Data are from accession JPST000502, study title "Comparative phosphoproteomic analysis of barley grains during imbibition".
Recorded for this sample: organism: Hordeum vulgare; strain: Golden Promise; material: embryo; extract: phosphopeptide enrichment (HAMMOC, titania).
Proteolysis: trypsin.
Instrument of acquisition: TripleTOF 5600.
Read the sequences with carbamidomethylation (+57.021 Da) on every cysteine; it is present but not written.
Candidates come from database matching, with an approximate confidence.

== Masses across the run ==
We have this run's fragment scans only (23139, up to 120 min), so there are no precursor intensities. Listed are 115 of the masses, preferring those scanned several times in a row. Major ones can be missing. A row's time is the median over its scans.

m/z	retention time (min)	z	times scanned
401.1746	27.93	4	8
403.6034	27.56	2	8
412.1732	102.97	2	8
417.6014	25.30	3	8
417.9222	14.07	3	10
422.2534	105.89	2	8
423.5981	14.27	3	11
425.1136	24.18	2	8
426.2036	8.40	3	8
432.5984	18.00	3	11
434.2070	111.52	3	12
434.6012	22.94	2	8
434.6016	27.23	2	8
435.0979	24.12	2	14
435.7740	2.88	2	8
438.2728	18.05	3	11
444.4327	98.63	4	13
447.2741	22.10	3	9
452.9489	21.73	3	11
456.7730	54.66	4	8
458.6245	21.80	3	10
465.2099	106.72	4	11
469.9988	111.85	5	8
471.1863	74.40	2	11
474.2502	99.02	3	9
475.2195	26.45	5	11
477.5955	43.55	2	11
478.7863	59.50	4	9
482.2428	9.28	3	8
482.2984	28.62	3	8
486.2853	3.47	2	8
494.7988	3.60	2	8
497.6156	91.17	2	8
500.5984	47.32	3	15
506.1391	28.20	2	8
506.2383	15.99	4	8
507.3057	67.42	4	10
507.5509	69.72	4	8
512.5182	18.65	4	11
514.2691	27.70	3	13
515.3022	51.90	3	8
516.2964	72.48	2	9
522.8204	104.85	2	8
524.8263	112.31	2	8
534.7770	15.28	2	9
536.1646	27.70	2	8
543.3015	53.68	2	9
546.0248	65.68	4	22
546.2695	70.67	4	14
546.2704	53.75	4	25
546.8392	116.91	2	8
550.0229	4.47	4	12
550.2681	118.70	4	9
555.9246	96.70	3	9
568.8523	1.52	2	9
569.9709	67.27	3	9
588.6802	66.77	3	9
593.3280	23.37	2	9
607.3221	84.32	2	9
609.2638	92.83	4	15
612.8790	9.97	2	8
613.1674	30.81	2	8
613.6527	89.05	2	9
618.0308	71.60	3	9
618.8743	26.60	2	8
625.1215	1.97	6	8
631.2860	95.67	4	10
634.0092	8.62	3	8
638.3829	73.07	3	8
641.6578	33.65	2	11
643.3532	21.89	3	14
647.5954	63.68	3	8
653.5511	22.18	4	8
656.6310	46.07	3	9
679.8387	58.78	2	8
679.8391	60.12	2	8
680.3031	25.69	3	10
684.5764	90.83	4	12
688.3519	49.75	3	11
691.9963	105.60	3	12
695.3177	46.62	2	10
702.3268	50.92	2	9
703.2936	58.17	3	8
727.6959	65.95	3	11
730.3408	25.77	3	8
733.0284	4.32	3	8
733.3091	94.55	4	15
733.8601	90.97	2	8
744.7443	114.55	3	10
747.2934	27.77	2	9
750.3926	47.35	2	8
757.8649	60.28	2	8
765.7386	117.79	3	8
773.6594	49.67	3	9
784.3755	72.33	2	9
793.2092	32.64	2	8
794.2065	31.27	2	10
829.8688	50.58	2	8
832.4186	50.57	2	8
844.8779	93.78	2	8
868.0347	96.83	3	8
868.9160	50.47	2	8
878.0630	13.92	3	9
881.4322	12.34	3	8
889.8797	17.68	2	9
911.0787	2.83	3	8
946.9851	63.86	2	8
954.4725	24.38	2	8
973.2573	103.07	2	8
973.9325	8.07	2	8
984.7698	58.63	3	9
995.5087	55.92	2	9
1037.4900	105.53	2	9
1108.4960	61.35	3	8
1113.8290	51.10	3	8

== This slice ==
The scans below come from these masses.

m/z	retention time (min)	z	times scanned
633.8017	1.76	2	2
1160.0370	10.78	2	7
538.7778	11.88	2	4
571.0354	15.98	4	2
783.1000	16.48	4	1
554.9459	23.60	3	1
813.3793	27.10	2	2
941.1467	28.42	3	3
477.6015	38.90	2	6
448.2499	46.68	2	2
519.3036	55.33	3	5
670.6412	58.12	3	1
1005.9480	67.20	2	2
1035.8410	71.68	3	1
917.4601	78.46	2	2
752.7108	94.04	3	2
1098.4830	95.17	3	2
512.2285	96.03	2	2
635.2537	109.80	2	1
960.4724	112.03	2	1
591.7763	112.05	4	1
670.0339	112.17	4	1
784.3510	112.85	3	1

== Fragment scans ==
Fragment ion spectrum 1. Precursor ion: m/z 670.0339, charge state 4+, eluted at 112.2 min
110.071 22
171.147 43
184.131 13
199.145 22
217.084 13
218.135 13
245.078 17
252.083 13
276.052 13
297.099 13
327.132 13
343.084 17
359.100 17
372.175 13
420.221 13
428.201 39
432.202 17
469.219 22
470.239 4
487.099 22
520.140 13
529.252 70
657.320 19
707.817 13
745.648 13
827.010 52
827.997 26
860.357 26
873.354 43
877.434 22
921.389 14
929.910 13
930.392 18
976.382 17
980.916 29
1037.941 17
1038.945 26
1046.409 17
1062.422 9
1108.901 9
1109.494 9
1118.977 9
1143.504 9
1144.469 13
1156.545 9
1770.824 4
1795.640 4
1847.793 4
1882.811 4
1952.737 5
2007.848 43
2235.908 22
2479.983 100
Putative IDs:
1. VVDECDTLNGCDREHGYQPPCR, 90%
Explained peaks: 110.071 is imm. H; 171.147 is a2; 199.145 is b2; 432.202 is y3; 520.140 is int(DECD); 529.252 is y4; 657.320 is y5; 707.817 is y11^2+; 745.648 is y18^3+; 827.010 is y20^3+; 860.357 is y7-17; 873.354 is y14^2+; 921.389 is y15-17^2+; 929.910 is y15^2+; 1037.941 is y17^2+; 1143.504 is y9

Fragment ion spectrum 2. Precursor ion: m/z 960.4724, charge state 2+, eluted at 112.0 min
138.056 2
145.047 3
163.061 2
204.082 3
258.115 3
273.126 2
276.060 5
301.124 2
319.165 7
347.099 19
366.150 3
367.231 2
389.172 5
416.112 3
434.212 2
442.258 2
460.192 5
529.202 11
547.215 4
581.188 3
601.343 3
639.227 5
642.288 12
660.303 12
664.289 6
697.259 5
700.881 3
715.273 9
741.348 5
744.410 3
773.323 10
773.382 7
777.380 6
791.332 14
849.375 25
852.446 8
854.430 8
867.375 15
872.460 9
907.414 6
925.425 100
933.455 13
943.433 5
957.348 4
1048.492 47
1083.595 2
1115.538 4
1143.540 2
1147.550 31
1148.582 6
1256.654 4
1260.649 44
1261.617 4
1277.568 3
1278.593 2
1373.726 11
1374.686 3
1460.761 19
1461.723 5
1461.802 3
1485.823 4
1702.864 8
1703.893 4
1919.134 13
Putative IDs:
1. CDALSILVN[Deamidated]GVITEDGSR, 99%
Explained peaks: 276.060 is b2; 347.099 is b3; 460.192 is b4; 529.202 is b5-18; 547.215 is b5; 642.288 is b6-18; 660.303 is b6; 664.289 is y6; 773.382 is b7; 777.380 is y7; 854.430 is b8-18; 872.460 is b8; 933.455 is y9; 1048.492 is y10; 1147.550 is y11; 1256.654 is b12; 1260.649 is y12; 1373.726 is y13; 1460.761 is y14

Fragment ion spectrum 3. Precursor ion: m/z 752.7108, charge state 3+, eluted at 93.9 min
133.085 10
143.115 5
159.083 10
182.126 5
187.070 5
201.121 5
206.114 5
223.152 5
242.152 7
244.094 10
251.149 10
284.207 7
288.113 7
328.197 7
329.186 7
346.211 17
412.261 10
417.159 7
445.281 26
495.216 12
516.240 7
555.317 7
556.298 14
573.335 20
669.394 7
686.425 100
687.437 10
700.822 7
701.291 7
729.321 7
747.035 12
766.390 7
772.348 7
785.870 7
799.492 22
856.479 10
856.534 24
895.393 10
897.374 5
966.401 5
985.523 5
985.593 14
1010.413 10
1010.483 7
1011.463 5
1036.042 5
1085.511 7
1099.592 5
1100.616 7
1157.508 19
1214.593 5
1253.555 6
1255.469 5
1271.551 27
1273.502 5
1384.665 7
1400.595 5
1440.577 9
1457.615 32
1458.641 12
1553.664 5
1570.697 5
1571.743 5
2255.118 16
Putative IDs:
1. DATEVIHEDFNEGIIQVQAK, 99%
Explained peaks: 187.070 is b2; 201.121 is y2-17; 244.094 is int(NE); 251.149 is int(IH); 288.113 is b3; 328.197 is y3-18; 329.186 is y3-17; 346.211 is y3; 417.159 is b4; 445.281 is y4; 495.216 is int(IHED); 516.240 is b5; 556.298 is y5-17; 573.335 is y5; 669.394 is y6-17; 686.425 is y6; 729.321 is b13^2+; 747.035 is prec-17^3+; 785.870 is b14^2+; 799.492 is y7; 856.534 is y8; 1011.463 is b18-17^2+; 1099.592 is y10; 1157.508 is b10; 1253.555 is b11-18; 1271.551 is b11; 1400.595 is b12; 1440.577 is b13-17; 1457.615 is b13; 1553.664 is b14-17; 1570.697 is b14

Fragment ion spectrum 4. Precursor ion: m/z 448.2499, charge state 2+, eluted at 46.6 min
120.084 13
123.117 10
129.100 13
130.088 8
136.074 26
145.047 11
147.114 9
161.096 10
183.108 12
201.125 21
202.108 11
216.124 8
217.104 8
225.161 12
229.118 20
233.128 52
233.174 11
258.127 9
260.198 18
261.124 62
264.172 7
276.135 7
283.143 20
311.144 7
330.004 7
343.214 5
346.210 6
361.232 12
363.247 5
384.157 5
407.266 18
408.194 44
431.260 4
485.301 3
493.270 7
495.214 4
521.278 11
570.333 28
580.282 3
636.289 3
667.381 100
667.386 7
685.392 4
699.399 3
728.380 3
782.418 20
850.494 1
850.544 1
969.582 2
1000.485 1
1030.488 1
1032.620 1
Putative IDs:
1. IDPYFLK, 95%
2. IDPYFIK, 5%
Explained peaks for the first candidate: 120.084 is imm. F; 130.088 is y1-17; 136.074 is imm. Y; 147.114 is y1; 201.125 is a2; 229.118 is b2; 233.128 is int(PY-28); 260.198 is y2; 261.124 is int(PY); 407.266 is y3; 408.194 is int(PYF); 521.278 is int(PYFL); 570.333 is y4; 667.381 is y5; 782.418 is y6

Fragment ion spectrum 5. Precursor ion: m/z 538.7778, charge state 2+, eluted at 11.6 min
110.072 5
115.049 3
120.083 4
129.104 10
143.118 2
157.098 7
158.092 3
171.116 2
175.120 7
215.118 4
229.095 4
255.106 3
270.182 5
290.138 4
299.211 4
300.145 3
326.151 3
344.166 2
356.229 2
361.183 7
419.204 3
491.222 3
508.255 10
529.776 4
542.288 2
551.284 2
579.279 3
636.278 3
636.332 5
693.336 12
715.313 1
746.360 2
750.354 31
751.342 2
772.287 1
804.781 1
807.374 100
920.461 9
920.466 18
Putative IDs:
1. GVLGGGGAFADR, 99%
Explained peaks: 115.049 is int(GG); 120.083 is imm. F; 129.104 is a2; 157.098 is b2; 158.092 is y1-17; 175.120 is y1; 229.095 is int(GGGG); 270.182 is b3; 361.183 is y3; 491.222 is y4-17; 508.255 is y4; 529.776 is prec-18^2+; 693.336 is y7; 750.354 is y8; 807.374 is y9; 920.461 is y10

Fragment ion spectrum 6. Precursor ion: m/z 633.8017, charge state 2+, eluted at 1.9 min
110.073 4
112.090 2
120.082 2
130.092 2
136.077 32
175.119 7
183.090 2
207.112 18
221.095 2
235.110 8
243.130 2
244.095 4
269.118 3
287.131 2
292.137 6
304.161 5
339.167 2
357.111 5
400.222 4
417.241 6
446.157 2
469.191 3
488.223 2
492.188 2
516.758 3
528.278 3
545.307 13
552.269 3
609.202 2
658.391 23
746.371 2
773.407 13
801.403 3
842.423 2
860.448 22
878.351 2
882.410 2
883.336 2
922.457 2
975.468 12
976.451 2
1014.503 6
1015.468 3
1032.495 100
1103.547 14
Putative IDs:
1. YAGDSDLQLER, 99%
Explained peaks: 136.077 is imm. Y; 175.119 is y1; 207.112 is a2; 235.110 is b2; 244.095 is int(AGD); 287.131 is y2-17; 304.161 is y2; 400.222 is y3-17; 417.241 is y3; 516.758 is y9^2+; 528.278 is y4-17; 545.307 is y4; 552.269 is y10^2+; 658.391 is y5; 773.407 is y6; 842.423 is y7-18; 860.448 is y7; 975.468 is y8; 1014.503 is y9-18; 1015.468 is y9-17; 1032.495 is y9; 1103.547 is y10

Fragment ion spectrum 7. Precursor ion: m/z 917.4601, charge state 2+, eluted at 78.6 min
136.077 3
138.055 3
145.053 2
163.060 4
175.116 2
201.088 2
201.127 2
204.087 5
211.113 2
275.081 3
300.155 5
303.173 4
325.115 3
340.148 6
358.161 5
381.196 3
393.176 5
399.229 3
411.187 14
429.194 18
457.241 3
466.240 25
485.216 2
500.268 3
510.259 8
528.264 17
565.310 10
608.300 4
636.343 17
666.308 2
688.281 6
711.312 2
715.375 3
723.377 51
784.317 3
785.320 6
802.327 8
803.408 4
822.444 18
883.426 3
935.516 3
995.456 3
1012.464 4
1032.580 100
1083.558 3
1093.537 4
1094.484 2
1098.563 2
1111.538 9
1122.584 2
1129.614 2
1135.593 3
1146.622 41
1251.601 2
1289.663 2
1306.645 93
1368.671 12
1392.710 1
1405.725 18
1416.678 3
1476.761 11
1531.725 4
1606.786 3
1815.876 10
Putative IDs:
1. EVEAVCNPIVSAVYQR, 99%
Explained peaks: 136.077 is imm. Y; 175.116 is y1; 201.088 is int(EA); 201.127 is a2; 275.081 is int(CN); 300.155 is int(VEA); 303.173 is y2; 340.148 is b3-18; 358.161 is b3; 411.187 is b4-18; 429.194 is b4; 466.240 is y3; 485.216 is int(CNPI); 500.268 is a5; 510.259 is b5-18; 528.264 is b5; 565.310 is y4; 636.343 is y5; 723.377 is y6; 784.317 is b7-18; 785.320 is b7-17; 802.327 is b7; 803.408 is y14^2+; 822.444 is y7; 935.516 is y8; 995.456 is b9-17; 1012.464 is b9; 1032.580 is y9; 1093.537 is b10-18; 1111.538 is b10; 1129.614 is y10-17; 1146.622 is y10; 1251.601 is b12-18; 1306.645 is y11; 1368.671 is b13; 1405.725 is y12; 1476.761 is y13; 1531.725 is b14

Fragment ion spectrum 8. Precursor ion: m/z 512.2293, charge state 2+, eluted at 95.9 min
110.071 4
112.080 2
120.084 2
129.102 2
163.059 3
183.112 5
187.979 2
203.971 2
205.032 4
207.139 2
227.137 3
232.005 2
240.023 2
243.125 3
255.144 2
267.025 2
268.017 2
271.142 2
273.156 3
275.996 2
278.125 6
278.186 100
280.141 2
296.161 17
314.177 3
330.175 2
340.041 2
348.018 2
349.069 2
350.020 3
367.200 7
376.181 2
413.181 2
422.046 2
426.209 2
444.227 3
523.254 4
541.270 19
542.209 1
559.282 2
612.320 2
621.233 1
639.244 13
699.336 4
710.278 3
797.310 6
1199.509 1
Putative IDs:
1. [Acetyl]-ALSAPGGGS[Phospho]GK, 99%
Explained peaks: 129.102 is y1-18; 227.137 is b2; 273.156 is y3-98; 296.161 is b3-18; 330.175 is y4-98; 541.270 is y7-98; 621.233 is y7-18; 639.244 is y7; 699.336 is y9-98; 710.278 is y8; 797.310 is y9

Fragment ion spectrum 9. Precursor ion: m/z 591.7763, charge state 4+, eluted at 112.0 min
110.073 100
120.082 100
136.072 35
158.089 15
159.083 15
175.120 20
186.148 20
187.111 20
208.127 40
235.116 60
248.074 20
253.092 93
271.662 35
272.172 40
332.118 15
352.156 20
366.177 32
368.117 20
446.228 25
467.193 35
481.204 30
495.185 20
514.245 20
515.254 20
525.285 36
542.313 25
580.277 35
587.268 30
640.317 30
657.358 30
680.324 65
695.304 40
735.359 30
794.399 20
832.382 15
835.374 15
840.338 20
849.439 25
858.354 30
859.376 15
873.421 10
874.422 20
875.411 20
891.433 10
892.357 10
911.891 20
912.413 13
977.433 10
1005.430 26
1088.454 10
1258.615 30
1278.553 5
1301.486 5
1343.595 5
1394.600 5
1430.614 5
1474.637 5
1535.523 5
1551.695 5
Putative IDs:
1. LDHDVDYFTTEHPHDNRPR, 99%
Explained peaks: 110.073 is imm. H; 120.082 is imm. F; 158.089 is y1-17; 175.120 is y1; 253.092 is int(DH); 271.662 is y4^2+; 272.172 is y2; 366.177 is b3; 368.117 is int(DHD); 446.228 is y7^2+; 481.204 is b4; 525.285 is y4-17; 542.313 is y4; 580.277 is b5; 587.268 is prec-18^4+; 640.317 is y5-17; 680.324 is y11^2+; 695.304 is b6; 794.399 is y6; 840.338 is b7-18; 858.354 is b7; 874.422 is y7-17; 911.891 is b15^2+; 977.433 is a8; 1005.430 is b8; 1088.454 is b9-18; 1258.615 is y10

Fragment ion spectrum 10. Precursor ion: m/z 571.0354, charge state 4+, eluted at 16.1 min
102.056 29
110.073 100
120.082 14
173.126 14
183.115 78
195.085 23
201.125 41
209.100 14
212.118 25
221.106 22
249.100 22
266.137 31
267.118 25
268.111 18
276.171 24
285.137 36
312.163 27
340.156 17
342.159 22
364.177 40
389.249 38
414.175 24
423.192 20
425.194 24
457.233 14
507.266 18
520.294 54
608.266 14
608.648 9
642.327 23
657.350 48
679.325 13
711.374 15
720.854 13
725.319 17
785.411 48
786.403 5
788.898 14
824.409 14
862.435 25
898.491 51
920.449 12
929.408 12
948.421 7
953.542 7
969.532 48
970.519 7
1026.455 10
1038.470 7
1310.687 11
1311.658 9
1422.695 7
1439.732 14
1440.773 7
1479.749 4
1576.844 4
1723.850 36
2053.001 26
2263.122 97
Putative IDs:
1. EVETVFHEFGHALQHMLTR, 99%
Explained peaks: 102.056 is a1; 110.073 is imm. H; 120.082 is imm. F; 201.125 is a2; 276.171 is y2; 285.137 is int(FH); 340.156 is b3-18; 342.159 is int(FGH); 389.249 is y3; 520.294 is y4; 657.350 is y5; 785.411 is y6; 788.898 is y13^2+; 824.409 is b7-18; 862.435 is y14^2+; 898.491 is y7; 969.532 is y8; 1310.687 is y11; 1422.695 is y12-17; 1439.732 is y12; 1723.850 is y14; 2053.001 is y17

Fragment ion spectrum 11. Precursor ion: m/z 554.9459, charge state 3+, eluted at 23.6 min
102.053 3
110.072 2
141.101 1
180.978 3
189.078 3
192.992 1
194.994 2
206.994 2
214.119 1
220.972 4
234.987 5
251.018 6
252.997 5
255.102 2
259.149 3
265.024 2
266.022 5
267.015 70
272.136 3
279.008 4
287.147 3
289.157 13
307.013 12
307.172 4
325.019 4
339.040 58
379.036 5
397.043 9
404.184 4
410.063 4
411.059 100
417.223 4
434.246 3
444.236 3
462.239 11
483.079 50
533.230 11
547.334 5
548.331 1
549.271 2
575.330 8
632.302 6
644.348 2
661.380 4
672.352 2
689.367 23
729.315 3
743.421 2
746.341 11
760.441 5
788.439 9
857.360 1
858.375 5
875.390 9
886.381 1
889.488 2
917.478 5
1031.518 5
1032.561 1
Putative IDs:
1. RFASINVENVEDNR, 99%
Explained peaks: 102.053 is imm. E; 272.136 is y2-17; 287.147 is b2-17; 289.157 is y2; 404.184 is y3; 434.246 is a4; 444.236 is b4-18; 462.239 is b4; 533.230 is y4; 547.334 is a5; 549.271 is prec-17^3+; 575.330 is b5; 632.302 is y5; 672.352 is b6-17; 689.367 is b6; 729.315 is y6-17; 746.341 is y6; 760.441 is a7; 788.439 is b7; 857.360 is y7-18; 858.375 is y7-17; 875.390 is y7; 889.488 is a8; 917.478 is b8; 1031.518 is b9

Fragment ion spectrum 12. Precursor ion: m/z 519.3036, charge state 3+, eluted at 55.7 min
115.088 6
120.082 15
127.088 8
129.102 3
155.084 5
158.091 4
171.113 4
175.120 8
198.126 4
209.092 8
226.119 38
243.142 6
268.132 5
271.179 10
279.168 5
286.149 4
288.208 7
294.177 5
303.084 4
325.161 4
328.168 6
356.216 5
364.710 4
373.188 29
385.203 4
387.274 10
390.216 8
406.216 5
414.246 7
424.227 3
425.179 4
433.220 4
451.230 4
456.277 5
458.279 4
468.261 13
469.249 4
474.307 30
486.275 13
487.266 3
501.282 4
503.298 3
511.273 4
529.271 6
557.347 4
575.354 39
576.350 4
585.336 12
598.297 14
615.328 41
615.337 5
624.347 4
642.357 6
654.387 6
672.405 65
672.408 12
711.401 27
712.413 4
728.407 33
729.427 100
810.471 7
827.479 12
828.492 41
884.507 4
Putative IDs:
1. NKPQFLVGPTSVLR, 99%
Explained peaks: 120.082 is imm. F; 127.088 is int(GP-28); 155.084 is int(GP); 158.091 is y1-17; 175.120 is y1; 226.119 is b2-17; 243.142 is b2; 271.179 is y2-17; 288.208 is y2; 356.216 is y7-18^2+; 364.710 is b6^2+; 373.188 is int(PQF); 387.274 is y3; 414.246 is b7^2+; 451.230 is b4-17; 468.261 is b4; 474.307 is y4; 486.275 is int(PQFL); 501.282 is int(KPQF); 557.347 is y5-18; 575.354 is y5; 598.297 is b5-17; 615.328 is b5; 654.387 is y6-18; 672.405 is y6; 728.407 is b6; 729.427 is y7; 827.479 is b7; 828.492 is y8; 884.507 is b8

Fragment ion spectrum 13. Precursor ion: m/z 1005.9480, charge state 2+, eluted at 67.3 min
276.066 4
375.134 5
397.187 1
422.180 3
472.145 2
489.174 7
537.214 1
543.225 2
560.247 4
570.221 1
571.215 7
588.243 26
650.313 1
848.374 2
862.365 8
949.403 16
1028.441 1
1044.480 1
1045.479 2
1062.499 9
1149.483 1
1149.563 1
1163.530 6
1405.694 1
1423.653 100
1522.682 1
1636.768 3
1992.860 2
Putative IDs:
1. CN[Deamidated]VNVPYTISPDIDCSR, 99%
Explained peaks: 276.066 is b2; 375.134 is b3; 422.180 is y3; 472.145 is b4-17; 489.174 is b4; 537.214 is y4; 560.247 is a5; 571.215 is b5-17; 588.243 is b5; 848.374 is b7; 862.365 is y7; 949.403 is b8; 1044.480 is b9-18; 1045.479 is b9-17; 1062.499 is b9; 1163.530 is y10; 1423.653 is y12; 1636.768 is y14

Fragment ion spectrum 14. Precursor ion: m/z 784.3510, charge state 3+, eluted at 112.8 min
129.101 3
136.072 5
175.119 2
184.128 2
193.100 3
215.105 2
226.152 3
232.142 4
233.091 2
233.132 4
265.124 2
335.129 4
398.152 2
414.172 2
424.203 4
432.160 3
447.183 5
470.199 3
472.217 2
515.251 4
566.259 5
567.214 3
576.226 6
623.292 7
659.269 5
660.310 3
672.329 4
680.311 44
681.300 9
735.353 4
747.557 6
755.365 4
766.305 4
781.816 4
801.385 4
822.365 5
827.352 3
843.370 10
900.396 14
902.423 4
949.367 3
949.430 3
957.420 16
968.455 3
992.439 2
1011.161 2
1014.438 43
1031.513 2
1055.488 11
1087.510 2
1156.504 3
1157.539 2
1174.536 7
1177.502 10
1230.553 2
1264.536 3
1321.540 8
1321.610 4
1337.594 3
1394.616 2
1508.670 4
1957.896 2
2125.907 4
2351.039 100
Putative IDs:
1. PKPYGEETQGSYGGGYGGGNYGR, 99%
Explained peaks: 175.119 is y1; 226.152 is b2; 232.142 is y2; 566.259 is y5; 576.226 is int(PYGEE); 623.292 is y6; 660.310 is b12-18^2+; 672.329 is b6; 680.311 is y7; 801.385 is b7; 827.352 is b16-18^2+; 843.370 is y8; 900.396 is y9; 902.423 is b8; 957.420 is y10; 1014.438 is y11; 1087.510 is b10; 1156.504 is b11-18; 1174.536 is b11; 1177.502 is y12; 1264.536 is y13; 1321.540 is y14; 1337.594 is b12; 1394.616 is b13; 1508.670 is b15; 2125.907 is y21; 2351.039 is prec

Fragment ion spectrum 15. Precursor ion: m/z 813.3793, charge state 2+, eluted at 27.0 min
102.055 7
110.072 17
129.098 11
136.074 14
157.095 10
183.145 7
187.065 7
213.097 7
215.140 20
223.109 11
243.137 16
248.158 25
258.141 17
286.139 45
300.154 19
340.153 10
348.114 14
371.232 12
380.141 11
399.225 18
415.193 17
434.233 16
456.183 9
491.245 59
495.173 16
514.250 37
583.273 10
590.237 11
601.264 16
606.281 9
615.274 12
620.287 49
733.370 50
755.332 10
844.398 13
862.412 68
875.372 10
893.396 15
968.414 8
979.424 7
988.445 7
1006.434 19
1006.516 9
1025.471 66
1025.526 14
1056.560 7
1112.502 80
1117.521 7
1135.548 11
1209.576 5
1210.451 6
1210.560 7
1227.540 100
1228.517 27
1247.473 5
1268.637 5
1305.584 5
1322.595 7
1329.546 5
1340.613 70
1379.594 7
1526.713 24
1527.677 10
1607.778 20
Putative IDs:
1. VGELDSYEIEGGETK, 99%
Explained peaks: 102.055 is imm. E; 136.074 is imm. Y; 157.095 is b2; 248.158 is y2; 258.141 is a3; 286.139 is b3; 300.154 is int(GEL); 399.225 is b4; 434.233 is y4; 491.245 is y5; 495.173 is int(DSYE); 514.250 is b5; 583.273 is b6-18; 620.287 is y6; 733.370 is y7; 755.332 is y14-17^2+; 844.398 is y8-18; 862.412 is y8; 875.372 is b8-18; 893.396 is b8; 988.445 is b9-18; 1025.471 is y9; 1112.502 is y10; 1117.521 is b10-18; 1227.540 is y11; 1322.595 is y12-18; 1340.613 is y12; 1526.713 is y14

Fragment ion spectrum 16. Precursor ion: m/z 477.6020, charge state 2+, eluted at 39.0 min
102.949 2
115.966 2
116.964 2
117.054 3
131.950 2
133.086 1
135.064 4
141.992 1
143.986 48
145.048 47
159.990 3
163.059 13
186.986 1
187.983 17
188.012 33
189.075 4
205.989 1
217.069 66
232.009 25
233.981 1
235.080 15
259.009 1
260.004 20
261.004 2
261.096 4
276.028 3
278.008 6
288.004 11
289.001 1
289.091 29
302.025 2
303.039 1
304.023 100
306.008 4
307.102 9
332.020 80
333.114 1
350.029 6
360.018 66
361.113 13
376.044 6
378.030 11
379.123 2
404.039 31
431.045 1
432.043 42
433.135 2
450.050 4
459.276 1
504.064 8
Putative IDs: no peptide assigned

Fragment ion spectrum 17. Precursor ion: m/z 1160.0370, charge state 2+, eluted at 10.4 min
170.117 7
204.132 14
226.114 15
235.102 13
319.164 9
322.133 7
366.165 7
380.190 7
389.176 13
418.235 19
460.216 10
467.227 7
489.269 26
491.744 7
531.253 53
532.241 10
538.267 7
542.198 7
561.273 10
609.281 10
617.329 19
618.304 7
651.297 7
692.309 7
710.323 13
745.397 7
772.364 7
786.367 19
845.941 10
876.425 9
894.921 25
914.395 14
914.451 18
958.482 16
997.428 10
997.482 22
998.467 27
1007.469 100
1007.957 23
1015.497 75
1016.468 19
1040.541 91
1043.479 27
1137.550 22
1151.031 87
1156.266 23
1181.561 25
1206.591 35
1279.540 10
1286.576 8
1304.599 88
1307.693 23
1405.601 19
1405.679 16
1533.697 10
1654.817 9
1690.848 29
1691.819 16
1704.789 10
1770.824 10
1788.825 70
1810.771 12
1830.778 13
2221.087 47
Putative IDs:
1. YAAPQPGTGATPS[Phospho]PPTQQAVDGK, 99%
Explained peaks: 204.132 is y2; 319.164 is y3; 418.235 is y4; 489.269 is y5; 531.253 is b5; 538.267 is int(PQPGTG); 617.329 is y6; 745.397 is y7; 786.367 is b8; 894.921 is y18^2+; 914.451 is b10; 958.482 is y20-98^2+; 997.482 is b11-18; 998.467 is b11-17; 1007.469 is y20^2+; 1015.497 is b11; 1040.541 is y10; 1151.031 is prec-18^2+; 1181.561 is b13-98; 1206.591 is y12-98; 1279.540 is b13; 1286.576 is y12-18; 1304.599 is y12; 1533.697 is y15; 1690.848 is y18-98; 1770.824 is y18-18; 1788.825 is y18; 1830.778 is b18

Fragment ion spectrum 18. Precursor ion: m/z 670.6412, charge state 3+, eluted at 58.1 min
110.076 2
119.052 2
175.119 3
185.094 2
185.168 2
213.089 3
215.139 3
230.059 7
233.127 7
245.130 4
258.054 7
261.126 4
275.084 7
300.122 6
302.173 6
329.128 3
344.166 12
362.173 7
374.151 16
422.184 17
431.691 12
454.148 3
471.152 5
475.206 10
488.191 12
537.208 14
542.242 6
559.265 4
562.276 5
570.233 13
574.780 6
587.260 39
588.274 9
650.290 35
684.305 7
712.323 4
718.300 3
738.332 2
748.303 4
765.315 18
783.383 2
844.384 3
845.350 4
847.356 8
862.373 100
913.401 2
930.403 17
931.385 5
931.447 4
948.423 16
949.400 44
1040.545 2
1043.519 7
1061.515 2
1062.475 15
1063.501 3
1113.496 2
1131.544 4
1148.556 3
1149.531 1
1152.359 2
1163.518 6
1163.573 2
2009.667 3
Compared with scan 13, the neutral mass is about 0.98 Da lighter. Shared peaks include that scan's y3, y4, y7 and y10. Moved by the same mass: scan 13's b2 to 275.084, b3 to 374.151, b4 to 488.191, b5 to 587.260, b8 to 948.423.
Putative IDs:
1. CNVNVPYTISPDIDCSR, 99%
Explained peaks: 175.119 is y1; 185.094 is int(SP); 213.089 is int(PD); 215.139 is int(TI); 258.054 is b2-17; 275.084 is b2; 302.173 is int(TIS); 362.173 is int(PYT); 374.151 is b3; 422.184 is y3; 431.691 is y7^2+; 475.206 is y8^2+; 488.191 is b4; 537.208 is y4; 559.265 is a5; 570.233 is b5-17; 587.260 is b5; 650.290 is y5; 684.305 is b6; 712.323 is y12^2+; 748.303 is y6-17; 765.315 is y6; 845.350 is y7-17; 862.373 is y7; 930.403 is b8-18; 931.385 is b8-17; 948.423 is b8; 949.400 is y8; 1043.519 is b9-18; 1061.515 is b9; 1062.475 is y9; 1148.556 is b10; 1163.518 is y10

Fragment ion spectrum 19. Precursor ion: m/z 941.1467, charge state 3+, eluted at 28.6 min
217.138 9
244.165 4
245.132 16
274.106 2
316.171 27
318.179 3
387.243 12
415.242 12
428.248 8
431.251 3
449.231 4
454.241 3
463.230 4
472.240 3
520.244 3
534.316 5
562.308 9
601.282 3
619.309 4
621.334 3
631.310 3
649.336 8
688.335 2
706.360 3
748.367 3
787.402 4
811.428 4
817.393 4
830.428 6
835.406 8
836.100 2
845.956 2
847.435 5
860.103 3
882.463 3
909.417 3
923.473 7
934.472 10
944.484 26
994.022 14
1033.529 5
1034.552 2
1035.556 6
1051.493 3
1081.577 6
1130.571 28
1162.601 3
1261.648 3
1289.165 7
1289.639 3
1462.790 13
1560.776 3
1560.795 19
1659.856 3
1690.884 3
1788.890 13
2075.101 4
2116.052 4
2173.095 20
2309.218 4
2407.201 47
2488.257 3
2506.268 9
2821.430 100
Putative IDs:
1. MLAVFSGEVVEVPAELVAAGSRT[Phospho]PSPK, 65%
2. MLAVFSGEVVEVPAELVAAGS[Phospho]RTPSPK, 25%
3. MLAVFSGEVVEVPAELVAAGSRTPS[Phospho]PK, 5%
Explained peaks for the first candidate: 217.138 is a2; 244.165 is y2; 245.132 is b2; 274.106 is int(SGE); 316.171 is b3; 318.179 is int(AVF); 387.243 is a4; 415.242 is b4; 428.248 is y4; 534.316 is a5; 562.308 is b5; 649.336 is b6; 706.360 is b7; 811.428 is y8-98; 817.393 is b8-18; 830.428 is y16^2+; 835.406 is b8; 845.956 is y17-98^2+; 909.417 is y8; 934.472 is b9; 944.484 is y18^2+; 994.022 is y19^2+; 1033.529 is b10; 1051.493 is y10; 1081.577 is y22-98^2+; 1130.571 is y22^2+; 1162.601 is b11; 1261.648 is b12; 1289.165 is y25^2+; 1289.639 is b25^2+; 1462.790 is y15-98; 1560.776 is y15; 1659.856 is y16; 1690.884 is y17-98; 1788.890 is y17; 2075.101 is y21-98; 2116.052 is y20; 2173.095 is y21; 2309.218 is y23-98; 2407.201 is y23; 2488.257 is y24-18; 2506.268 is y24; 2821.430 is prec

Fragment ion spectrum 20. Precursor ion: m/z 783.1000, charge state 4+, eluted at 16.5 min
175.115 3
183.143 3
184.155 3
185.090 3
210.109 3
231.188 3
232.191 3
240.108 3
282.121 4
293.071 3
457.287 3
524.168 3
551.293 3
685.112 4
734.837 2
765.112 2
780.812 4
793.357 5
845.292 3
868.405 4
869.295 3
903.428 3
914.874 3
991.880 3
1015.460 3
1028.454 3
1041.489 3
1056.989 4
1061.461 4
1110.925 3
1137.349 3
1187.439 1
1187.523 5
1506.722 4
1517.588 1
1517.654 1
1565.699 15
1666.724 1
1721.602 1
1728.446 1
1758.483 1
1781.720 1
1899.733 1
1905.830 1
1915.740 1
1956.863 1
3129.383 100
Putative IDs: no confident match

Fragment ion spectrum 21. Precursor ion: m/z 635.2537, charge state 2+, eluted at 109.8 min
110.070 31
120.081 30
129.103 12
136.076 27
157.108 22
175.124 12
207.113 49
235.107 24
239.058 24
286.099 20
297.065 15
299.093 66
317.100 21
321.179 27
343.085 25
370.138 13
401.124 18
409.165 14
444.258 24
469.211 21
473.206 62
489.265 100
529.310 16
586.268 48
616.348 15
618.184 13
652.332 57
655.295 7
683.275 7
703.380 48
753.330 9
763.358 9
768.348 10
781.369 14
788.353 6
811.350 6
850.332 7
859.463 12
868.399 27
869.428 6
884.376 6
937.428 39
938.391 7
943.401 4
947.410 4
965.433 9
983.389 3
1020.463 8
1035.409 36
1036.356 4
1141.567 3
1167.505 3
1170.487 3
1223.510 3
Putative IDs:
1. SFS[Phospho]SEYPASSK, 95%
Explained peaks: 120.081 is imm. F; 129.103 is y1-18; 136.076 is imm. Y; 207.113 is a2; 235.107 is b2; 321.179 is y3; 469.211 is y9-98^2+; 489.265 is y5; 586.268 is prec-98^2+; 618.184 is b5; 652.332 is y6; 683.275 is b6-98; 763.358 is y7-18; 781.369 is y7; 868.399 is y8; 937.428 is y9-98; 938.391 is b9-98; 1035.409 is y9; 1036.356 is b9

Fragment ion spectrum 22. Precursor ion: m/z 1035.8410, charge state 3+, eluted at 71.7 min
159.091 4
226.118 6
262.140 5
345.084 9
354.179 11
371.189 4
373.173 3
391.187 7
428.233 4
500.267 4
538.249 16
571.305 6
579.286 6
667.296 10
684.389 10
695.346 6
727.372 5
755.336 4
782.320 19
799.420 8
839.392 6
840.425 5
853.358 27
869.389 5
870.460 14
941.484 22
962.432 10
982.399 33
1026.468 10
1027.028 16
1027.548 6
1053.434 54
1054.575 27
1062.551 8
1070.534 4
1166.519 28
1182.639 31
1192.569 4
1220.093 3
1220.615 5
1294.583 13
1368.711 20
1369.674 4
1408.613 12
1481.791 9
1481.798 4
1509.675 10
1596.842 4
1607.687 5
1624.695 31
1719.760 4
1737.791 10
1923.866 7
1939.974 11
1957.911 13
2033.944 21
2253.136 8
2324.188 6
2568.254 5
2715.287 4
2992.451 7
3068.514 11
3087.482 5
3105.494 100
Putative IDs:
1. KIEEAIDAAIQWLDTNQLAEADEFEDK, 90%
Explained peaks: 159.091 is imm. W; 262.140 is y2; 371.189 is int(AIDA); 373.173 is y3-18; 391.187 is y3; 500.267 is b4; 538.249 is y4; 571.305 is b5; 667.296 is y5; 684.389 is b6; 755.336 is y13^2+; 782.320 is y6; 799.420 is b7; 840.425 is b15-18^2+; 853.358 is y7; 869.389 is y15^2+; 870.460 is b8; 941.484 is b9; 962.432 is y16^2+; 982.399 is y8; 1026.468 is y17^2+; 1027.028 is b18^2+; 1053.434 is y9; 1054.575 is b10; 1062.551 is b19^2+; 1166.519 is y10; 1182.639 is b11; 1220.093 is b22^2+; 1294.583 is y11; 1368.711 is b12; 1408.613 is y12; 1481.798 is b13; 1509.675 is y13; 1596.842 is b14; 1607.687 is y14-17; 1624.695 is y14; 1719.760 is y15-18; 1737.791 is y15; 1923.866 is y16; 1939.974 is b17; 2033.944 is y17-18; 2253.136 is b20; 2324.188 is b21; 2568.254 is b23; 2715.287 is b24; 3105.494 is prec

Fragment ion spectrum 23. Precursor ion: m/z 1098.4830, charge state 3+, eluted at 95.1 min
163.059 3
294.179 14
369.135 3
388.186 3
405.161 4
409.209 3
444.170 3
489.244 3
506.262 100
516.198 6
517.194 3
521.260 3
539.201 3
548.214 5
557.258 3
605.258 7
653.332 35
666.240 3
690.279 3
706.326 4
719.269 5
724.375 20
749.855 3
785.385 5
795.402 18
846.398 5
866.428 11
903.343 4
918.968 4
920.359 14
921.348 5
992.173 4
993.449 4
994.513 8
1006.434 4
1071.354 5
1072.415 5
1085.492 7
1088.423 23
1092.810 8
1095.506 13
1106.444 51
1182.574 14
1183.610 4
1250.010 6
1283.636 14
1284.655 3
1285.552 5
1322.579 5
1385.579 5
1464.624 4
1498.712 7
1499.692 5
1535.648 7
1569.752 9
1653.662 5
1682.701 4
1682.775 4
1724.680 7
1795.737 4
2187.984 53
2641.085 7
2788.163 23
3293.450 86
Putative IDs:
1. SSTEEANNSWPSS[Phospho]PVAASQTSTQAAAFPDFK, 85%
2. SSTEEANNSWPS[Phospho]SPVAASQTSTQAAAFPDFK, 15%
Explained peaks for the first candidate: 294.179 is y2; 405.161 is b4; 409.209 is y3; 444.170 is int(EEAN); 489.244 is y9-17^2+; 506.262 is y4; 516.198 is b5-18; 548.214 is int(PSS[Phospho]PV); 653.332 is y5; 724.375 is y6; 749.855 is y14^2+; 785.385 is y15^2+; 795.402 is y7; 866.428 is y8; 903.343 is b9-17; 918.968 is y18^2+; 920.359 is b9; 993.449 is y19-18^2+; 994.513 is y9; 1085.492 is y21-18^2+; 1088.423 is b10-18; 1092.810 is prec-17^3+; 1106.444 is b10; 1182.574 is y11; 1283.636 is y12; 1498.712 is y14; 1569.752 is y15; 1653.662 is b15; 1724.680 is b16; 1795.737 is b17; 2187.984 is y21; 2641.085 is b26; 2788.163 is b27

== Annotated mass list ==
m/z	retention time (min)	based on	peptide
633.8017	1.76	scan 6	YAGDSDLQLER
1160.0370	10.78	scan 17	YAAPQPGTGATPS[Phospho]PPTQQAVDGK
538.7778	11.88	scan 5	GVLGGGGAFADR
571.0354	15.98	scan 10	EVETVFHEFGHALQHMLTR
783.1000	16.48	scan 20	unknown
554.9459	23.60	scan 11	RFASINVENVEDNR
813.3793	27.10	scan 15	VGELDSYEIEGGETK
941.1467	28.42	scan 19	MLAVFSGEVVEVPAELVAAGSRT[Phospho]PSPK (site uncertain)
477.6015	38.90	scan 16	unknown
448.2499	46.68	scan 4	IDPYFLK
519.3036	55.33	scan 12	NKPQFLVGPTSVLR
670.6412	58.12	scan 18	CNVNVPYTISPDIDCSR
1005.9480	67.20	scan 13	CN[Deamidated]VNVPYTISPDIDCSR
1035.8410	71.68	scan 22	KIEEAIDAAIQWLDTNQLAEADEFEDK
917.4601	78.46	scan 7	EVEAVCNPIVSAVYQR
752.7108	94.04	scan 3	DATEVIHEDFNEGIIQVQAK
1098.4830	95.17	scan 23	SSTEEANNSWPSS[Phospho]PVAASQTSTQAAAFPDFK (site uncertain)
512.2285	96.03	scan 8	[Acetyl]-ALSAPGGGS[Phospho]GK
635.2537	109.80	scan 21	SFS[Phospho]SEYPASSK
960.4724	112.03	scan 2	CDALSILVN[Deamidated]GVITEDGSR
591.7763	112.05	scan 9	LDHDVDYFTTEHPHDNRPR
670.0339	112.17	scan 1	VVDECDTLNGCDREHGYQPPCR
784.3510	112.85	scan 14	PKPYGEETQGSYGGGYGGGNYGR